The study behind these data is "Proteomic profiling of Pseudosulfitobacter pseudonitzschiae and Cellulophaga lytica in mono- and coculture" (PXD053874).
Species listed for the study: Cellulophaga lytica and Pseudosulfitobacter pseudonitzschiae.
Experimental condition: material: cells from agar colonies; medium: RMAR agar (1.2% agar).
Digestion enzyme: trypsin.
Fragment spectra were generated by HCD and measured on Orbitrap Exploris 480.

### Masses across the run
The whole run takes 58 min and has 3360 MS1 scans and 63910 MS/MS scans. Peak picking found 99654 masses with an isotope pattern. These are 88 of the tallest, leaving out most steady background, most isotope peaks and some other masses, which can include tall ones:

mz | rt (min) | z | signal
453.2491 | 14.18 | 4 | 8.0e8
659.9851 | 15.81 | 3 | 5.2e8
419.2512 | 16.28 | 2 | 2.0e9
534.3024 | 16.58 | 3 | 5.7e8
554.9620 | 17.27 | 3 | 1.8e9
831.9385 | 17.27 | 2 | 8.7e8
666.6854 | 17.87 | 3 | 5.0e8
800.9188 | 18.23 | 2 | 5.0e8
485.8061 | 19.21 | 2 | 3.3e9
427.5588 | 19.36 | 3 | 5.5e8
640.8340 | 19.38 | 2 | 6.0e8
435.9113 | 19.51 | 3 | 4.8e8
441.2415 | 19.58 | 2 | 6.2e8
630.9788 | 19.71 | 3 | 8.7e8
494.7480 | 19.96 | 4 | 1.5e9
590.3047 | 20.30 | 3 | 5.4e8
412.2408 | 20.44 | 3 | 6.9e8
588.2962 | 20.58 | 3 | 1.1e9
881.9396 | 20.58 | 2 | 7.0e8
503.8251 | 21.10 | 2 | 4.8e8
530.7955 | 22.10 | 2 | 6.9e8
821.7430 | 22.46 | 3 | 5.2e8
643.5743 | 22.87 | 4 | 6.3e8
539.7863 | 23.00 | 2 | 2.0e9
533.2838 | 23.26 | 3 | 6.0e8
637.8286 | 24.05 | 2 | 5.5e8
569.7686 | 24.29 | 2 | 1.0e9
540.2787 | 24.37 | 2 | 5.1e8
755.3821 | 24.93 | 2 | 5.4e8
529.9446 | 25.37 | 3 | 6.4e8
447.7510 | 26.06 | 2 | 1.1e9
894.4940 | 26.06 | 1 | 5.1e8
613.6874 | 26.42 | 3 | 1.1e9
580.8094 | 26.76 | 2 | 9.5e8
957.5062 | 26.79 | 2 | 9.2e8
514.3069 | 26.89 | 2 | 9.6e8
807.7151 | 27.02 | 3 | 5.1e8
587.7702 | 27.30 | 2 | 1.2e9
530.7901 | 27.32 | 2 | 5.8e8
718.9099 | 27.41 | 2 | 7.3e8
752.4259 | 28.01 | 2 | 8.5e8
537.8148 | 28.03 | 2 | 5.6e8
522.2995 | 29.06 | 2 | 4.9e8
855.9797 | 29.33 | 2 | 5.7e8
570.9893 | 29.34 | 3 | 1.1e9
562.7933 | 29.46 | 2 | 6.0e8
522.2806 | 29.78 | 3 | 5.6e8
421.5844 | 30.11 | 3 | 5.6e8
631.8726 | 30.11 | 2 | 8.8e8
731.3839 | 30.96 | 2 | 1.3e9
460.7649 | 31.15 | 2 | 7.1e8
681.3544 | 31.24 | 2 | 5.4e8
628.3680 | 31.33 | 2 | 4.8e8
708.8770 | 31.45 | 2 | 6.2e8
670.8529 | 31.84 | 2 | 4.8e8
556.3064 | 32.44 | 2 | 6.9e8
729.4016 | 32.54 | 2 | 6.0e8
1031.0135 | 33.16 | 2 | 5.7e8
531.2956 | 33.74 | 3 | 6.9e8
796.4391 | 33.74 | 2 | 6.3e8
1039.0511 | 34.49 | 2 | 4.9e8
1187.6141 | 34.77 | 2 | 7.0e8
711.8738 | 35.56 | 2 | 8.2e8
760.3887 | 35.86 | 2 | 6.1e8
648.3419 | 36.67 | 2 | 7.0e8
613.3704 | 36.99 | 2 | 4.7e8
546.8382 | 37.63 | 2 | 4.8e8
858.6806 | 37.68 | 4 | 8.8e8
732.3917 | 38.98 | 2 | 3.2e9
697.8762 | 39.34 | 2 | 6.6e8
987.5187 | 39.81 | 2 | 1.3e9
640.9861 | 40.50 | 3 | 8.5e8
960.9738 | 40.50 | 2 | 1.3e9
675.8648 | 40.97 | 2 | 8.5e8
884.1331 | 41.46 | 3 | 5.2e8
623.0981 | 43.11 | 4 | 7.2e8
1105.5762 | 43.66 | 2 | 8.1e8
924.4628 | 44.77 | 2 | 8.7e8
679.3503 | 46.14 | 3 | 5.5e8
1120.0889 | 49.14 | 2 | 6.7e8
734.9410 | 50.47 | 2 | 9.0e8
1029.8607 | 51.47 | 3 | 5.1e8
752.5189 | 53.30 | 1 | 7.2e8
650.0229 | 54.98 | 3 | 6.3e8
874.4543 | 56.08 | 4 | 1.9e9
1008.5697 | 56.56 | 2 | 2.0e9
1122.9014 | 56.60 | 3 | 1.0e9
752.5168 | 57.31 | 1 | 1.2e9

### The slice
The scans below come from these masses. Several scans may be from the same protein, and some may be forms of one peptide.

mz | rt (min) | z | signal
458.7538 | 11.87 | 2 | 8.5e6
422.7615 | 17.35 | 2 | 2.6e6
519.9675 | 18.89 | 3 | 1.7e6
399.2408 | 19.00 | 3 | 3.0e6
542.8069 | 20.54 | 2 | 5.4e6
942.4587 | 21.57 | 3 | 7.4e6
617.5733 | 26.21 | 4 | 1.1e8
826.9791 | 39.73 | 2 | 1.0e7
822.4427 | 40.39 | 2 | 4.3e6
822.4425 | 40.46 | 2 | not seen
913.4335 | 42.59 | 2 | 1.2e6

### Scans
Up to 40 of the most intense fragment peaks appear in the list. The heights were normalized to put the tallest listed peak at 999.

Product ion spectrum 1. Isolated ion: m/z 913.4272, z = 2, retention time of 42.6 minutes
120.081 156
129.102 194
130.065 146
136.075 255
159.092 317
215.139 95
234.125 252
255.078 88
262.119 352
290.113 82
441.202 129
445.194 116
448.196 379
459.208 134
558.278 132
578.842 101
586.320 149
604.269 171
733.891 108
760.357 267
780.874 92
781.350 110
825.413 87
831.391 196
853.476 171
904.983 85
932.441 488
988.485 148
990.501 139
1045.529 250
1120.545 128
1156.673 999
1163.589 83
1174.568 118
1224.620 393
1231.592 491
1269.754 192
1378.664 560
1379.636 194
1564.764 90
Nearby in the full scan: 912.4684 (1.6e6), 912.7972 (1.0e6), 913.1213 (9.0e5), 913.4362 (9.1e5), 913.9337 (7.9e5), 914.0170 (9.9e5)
Candidates:
  NFWFGEITAGVGNEER (almost certain, 99%)
From: Outer membrane protein beta-barrel domain-containing protein (Celly_1962, F0RD83)
Fragment matches:
m/z 604.269: y(5)
m/z 760.357: y(7)
m/z 831.391: y(8)
m/z 932.441: y(9)
m/z 1045.529: y(10)
m/z 1174.568: y(11)
m/z 1231.592: y(12)
m/z 1378.664: y(13)
m/z 262.119: b(2)
m/z 448.196: b(3)
m/z 234.125: a(2)
m/z 215.139: IT internal
m/z 120.081: Imm-F
m/z 159.092: Imm-W

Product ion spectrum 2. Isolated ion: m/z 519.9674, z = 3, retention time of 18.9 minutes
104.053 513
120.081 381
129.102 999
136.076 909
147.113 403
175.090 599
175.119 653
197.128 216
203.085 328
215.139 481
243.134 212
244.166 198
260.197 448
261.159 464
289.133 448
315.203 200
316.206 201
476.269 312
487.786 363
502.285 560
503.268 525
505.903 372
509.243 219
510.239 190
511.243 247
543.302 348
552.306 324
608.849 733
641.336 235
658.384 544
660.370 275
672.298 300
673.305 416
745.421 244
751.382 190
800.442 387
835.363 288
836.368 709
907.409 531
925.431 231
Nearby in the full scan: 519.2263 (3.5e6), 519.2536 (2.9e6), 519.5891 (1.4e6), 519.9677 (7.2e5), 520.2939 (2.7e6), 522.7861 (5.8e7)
Candidates:
  EIVLETKEVDVKR (almost certain, 99%)
From: Outer membrane protein beta-barrel domain-containing protein (Celly_1962, F0RD83)
Fragment matches:
m/z 175.119: y(1)
m/z 745.421: y(6)
m/z 487.786: y(8)^2+
m/z 552.306: y(9)^2+
m/z 608.849: y(10)^2+
m/z 658.384: y(11)^2+
m/z 243.134: b(2)
m/z 543.302: y(9)-18^2+
m/z 215.139: a(2)

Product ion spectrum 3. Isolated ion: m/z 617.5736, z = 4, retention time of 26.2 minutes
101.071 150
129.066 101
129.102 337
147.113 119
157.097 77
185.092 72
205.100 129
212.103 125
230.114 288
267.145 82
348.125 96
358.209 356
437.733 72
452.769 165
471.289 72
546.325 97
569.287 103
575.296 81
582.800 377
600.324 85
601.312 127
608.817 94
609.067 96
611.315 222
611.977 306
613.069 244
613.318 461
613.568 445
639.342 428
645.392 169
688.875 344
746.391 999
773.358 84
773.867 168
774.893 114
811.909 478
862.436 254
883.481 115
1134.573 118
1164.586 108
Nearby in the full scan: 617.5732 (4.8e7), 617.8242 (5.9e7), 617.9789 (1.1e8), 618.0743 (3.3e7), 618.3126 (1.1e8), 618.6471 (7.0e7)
Candidates: unidentified

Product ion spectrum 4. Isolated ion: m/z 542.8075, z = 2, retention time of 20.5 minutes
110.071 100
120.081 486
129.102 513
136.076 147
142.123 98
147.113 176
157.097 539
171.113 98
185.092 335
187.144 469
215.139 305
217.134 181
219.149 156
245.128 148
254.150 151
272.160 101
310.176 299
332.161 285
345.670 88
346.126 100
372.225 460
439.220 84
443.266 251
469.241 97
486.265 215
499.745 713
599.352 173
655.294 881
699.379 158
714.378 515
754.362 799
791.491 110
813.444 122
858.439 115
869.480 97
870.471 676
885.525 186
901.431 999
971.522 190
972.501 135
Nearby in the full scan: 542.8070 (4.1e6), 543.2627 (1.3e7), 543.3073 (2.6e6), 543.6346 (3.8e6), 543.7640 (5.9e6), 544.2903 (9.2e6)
Candidates:
  LTGVDINPGAK (almost certain, 99%)
From: Serine O-acetyltransferase (Celly_2944, F0RC97)
Fragment matches:
m/z 147.113: y(1)
m/z 372.225: y(4)
m/z 599.352: y(6)
m/z 714.378: y(7)
m/z 813.444: y(8)
m/z 870.471: y(9)
m/z 971.522: y(10)
m/z 215.139: b(2)
m/z 272.160: b(3)
m/z 129.102: y(1)-18
m/z 469.241: y(5)-17
m/z 254.150: b(3)-18
m/z 187.144: a(2)
Likely also present: SPFVSEEYK (2+), giving b(2) 185.092, y(2) 310.176, b(3) 332.161, y(3) 439.220, y(5) 655.294, y(6) 754.362, y(7) 901.431

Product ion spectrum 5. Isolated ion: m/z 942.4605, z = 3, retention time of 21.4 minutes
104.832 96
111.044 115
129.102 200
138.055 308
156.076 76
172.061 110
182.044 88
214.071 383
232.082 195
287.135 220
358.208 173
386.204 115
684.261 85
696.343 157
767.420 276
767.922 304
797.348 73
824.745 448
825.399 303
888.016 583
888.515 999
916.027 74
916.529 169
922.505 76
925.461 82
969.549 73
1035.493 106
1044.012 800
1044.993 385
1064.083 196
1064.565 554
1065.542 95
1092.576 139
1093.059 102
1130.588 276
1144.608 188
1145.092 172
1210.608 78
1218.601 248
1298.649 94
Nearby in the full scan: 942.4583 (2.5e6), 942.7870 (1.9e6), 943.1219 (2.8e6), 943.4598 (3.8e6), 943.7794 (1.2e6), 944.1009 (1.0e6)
Candidates: no peptide assigned

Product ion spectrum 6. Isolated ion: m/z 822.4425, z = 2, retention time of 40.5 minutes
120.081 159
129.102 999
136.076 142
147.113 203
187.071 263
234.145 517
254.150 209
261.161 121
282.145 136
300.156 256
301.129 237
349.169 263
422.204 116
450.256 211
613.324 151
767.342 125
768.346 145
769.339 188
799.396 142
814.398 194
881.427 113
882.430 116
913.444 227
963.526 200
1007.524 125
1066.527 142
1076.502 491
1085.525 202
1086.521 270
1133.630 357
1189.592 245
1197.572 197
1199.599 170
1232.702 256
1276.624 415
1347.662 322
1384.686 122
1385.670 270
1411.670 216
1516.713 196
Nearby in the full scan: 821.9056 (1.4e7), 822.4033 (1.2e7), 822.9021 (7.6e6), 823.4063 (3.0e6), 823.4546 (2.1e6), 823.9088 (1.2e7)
Candidates:
  LFYTLFDTQTPVAK (about even, 60%)
From: Serine O-acetyltransferase (Celly_2944, F0RC97), if the peptide is right
Fragment matches:
m/z 147.113: y(1)
m/z 261.161: b(2)
m/z 129.102: y(1)-18
m/z 882.430: b(7)-18
m/z 120.081: Imm-F
m/z 136.076: Imm-Y

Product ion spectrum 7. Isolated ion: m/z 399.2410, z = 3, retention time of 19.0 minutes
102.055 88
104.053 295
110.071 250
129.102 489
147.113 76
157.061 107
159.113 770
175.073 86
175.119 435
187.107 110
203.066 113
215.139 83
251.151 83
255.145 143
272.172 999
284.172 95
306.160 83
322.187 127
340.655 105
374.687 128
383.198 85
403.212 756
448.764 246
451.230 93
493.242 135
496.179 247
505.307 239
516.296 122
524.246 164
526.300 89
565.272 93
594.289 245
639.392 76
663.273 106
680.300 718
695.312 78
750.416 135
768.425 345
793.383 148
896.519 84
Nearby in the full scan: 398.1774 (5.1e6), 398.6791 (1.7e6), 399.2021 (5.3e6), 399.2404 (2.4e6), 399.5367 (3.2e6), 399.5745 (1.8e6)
Candidates:
  SVIKEIELHK (almost certain, 99%)
From: Serine O-acetyltransferase (Celly_2944, F0RC97)
Fragment matches:
m/z 147.113: y(1)
m/z 284.172: y(2)
m/z 526.300: y(4)
m/z 768.425: y(6)
m/z 896.519: y(7)
m/z 448.764: y(7)^2+
m/z 505.307: y(8)^2+
m/z 187.107: b(2)
m/z 129.102: y(1)-18
m/z 750.416: y(6)-18
m/z 516.296: b(9)-18^2+
m/z 159.113: a(2)
m/z 102.055: Imm-E
m/z 110.071: Imm-H

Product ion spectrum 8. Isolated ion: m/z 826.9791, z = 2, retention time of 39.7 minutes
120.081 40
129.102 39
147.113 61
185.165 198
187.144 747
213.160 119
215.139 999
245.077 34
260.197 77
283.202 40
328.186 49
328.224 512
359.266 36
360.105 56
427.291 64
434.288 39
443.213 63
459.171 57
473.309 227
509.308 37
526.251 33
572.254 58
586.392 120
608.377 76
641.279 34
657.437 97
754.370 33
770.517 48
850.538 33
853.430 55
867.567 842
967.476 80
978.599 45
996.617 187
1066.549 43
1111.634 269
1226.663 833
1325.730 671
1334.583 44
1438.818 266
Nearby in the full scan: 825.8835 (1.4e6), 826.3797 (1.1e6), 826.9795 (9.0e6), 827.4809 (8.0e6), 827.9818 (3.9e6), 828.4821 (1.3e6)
Candidates:
  TIIVDDEPLAINVLK (almost certain, 99%)
From: Two component transcriptional regulator, LytTR family (Celly_2333, F0RGU8)
Fragment matches:
m/z 147.113: y(1)
m/z 260.197: y(2)
m/z 359.266: y(3)
m/z 473.309: y(4)
m/z 586.392: y(5)
m/z 770.517: y(7)
m/z 867.567: y(8)
m/z 434.288: y(8)^2+
m/z 996.617: y(9)
m/z 1111.634: y(10)
m/z 1226.663: y(11)
m/z 1325.730: y(12)
m/z 1438.818: y(13)
m/z 215.139: b(2)
m/z 328.224: b(3)
m/z 427.291: b(4)
m/z 129.102: y(1)-18
m/z 850.538: y(8)-17
m/z 978.599: y(9)-18
m/z 187.144: a(2)
m/z 185.165: IV-28 internal
m/z 213.160: IV internal
m/z 245.077: DE internal
m/z 328.186: IVD internal
m/z 360.105: DDE internal
m/z 443.213: IVDD internal
m/z 459.171: VDDE internal
m/z 509.308: PLAIN internal
m/z 608.377: PLAINV internal

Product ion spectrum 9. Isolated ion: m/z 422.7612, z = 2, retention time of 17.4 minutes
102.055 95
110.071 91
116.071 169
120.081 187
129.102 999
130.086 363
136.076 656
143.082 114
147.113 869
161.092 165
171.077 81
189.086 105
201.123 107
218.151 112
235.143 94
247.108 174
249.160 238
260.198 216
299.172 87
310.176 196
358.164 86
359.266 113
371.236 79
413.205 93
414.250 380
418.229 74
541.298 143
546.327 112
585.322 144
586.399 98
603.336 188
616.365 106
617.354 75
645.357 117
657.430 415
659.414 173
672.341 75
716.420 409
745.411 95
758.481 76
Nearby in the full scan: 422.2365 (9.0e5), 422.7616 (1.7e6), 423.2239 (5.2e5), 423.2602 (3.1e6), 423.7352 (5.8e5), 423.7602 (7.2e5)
Candidates:
  KLEDVLK (more likely than not, 80%)
  KLDDLLK (less likely, 15%)
More than one sequence is compatible with the scan.
From: Outer membrane protein beta-barrel domain-containing protein (Celly_1962, F0RD83), if the peptide is right
Fragment matches (top candidate):
m/z 147.113: y(1)
m/z 260.198: y(2)
m/z 359.266: y(3)
m/z 603.336: y(5)
m/z 716.420: y(6)
m/z 585.322: b(5)
m/z 129.102: y(1)-18
m/z 130.086: y(1)-17
m/z 414.250: prec-17^2+
m/z 358.164: LED internal
m/z 102.055: Imm-E
Likely also present: QYDTVLKEAAK (3+), giving y(2) 218.151, y(4) 418.229, y(5) 546.327, y(6) 659.414, y(7) 758.481

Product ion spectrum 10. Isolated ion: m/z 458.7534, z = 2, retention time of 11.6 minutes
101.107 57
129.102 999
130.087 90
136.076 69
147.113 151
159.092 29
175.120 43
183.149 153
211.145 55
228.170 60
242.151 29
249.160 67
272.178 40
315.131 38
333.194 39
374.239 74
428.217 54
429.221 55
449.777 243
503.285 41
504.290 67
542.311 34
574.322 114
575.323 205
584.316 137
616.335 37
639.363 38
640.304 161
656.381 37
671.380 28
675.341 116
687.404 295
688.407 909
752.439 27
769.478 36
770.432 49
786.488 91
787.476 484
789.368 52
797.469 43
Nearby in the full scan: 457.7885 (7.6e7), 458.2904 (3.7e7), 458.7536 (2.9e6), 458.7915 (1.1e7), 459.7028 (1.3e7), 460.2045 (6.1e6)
Candidates:
  NEALRASR (about even, 40%)
From: Transposase DDE domain protein (SULPSESMR1_03737, A0A221K989, Pseudosulfitobacter pseudonitzschiae), if the peptide is right
Fragment matches:
m/z 175.120: y(1)
m/z 333.194: y(3)
m/z 315.131: b(3)
m/z 428.217: b(4)
m/z 584.316: b(5)
m/z 656.381: y(6)-17

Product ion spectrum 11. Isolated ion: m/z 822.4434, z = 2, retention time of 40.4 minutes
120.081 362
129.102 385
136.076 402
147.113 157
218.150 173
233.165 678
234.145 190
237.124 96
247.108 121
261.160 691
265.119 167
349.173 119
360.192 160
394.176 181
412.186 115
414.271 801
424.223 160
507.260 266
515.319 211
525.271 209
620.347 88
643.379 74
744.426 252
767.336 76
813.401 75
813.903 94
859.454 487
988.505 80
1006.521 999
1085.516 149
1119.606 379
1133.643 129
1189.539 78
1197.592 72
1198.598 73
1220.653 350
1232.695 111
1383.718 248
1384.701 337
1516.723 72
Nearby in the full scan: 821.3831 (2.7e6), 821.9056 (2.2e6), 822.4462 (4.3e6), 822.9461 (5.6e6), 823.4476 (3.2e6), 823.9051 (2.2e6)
Candidates:
  LFYTLFDTQTPVAK (almost certain, 99%)
From: Serine O-acetyltransferase (Celly_2944, F0RC97)
Fragment matches:
m/z 147.113: y(1)
m/z 218.150: y(2)
m/z 414.271: y(4)
m/z 515.319: y(5)
m/z 643.379: y(6)
m/z 744.426: y(7)
m/z 859.454: y(8)
m/z 1006.521: y(9)
m/z 1119.606: y(10)
m/z 1220.653: y(11)
m/z 1383.718: y(12)
m/z 261.160: b(2)
m/z 424.223: b(3)
m/z 525.271: b(4)
m/z 129.102: y(1)-18
m/z 988.505: y(9)-18
m/z 507.260: b(4)-18
m/z 620.347: b(5)-18
m/z 233.165: a(2)
m/z 237.124: YT-28 internal
m/z 247.108: YT-18 internal
m/z 265.119: YT internal
m/z 394.176: FYT-18 internal
m/z 412.186: FYT internal
m/z 120.081: Imm-F
m/z 136.076: Imm-Y

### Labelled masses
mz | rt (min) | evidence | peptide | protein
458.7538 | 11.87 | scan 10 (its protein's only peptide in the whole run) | NEALRASR (only a guess) | Transposase DDE domain protein (A0A221K989), if the peptide is right (rests on one peptide)
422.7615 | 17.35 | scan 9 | KLEDVLK (uncertain) | Outer membrane protein beta-barrel domain-containing protein (F0RD83), if the peptide is right
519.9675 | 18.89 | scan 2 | EIVLETKEVDVKR | Outer membrane protein beta-barrel domain-containing protein (F0RD83)
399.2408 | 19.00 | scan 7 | SVIKEIELHK | Serine O-acetyltransferase (F0RC97)
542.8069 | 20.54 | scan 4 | LTGVDINPGAK | Serine O-acetyltransferase (F0RC97)
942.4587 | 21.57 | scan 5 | unlabelled | -
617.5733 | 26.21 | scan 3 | unlabelled | -
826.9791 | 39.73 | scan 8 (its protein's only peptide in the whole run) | TIIVDDEPLAINVLK | Two component transcriptional regulator, LytTR family (F0RGU8) (rests on one peptide)
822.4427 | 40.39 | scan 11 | LFYTLFDTQTPVAK | Serine O-acetyltransferase (F0RC97)
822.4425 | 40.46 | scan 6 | LFYTLFDTQTPVAK (uncertain) | Serine O-acetyltransferase (F0RC97), if the peptide is right
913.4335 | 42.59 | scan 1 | NFWFGEITAGVGNEER | Outer membrane protein beta-barrel domain-containing protein (F0RD83)

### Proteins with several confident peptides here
- Scans 1 and 2: 2 peptides of Outer membrane protein beta-barrel domain-containing protein (Celly_1962, F0RD83). These scans cover residues 89-101 and 234-249 of its 922 residues. Scan 9 may belong here too.
- Scans 4, 7 and 11: 3 peptides of Serine O-acetyltransferase (Celly_2944, F0RC97). These scans cover residues 5-14, 34-47 and 147-157 of its 263 residues. Scan 6 may belong here too.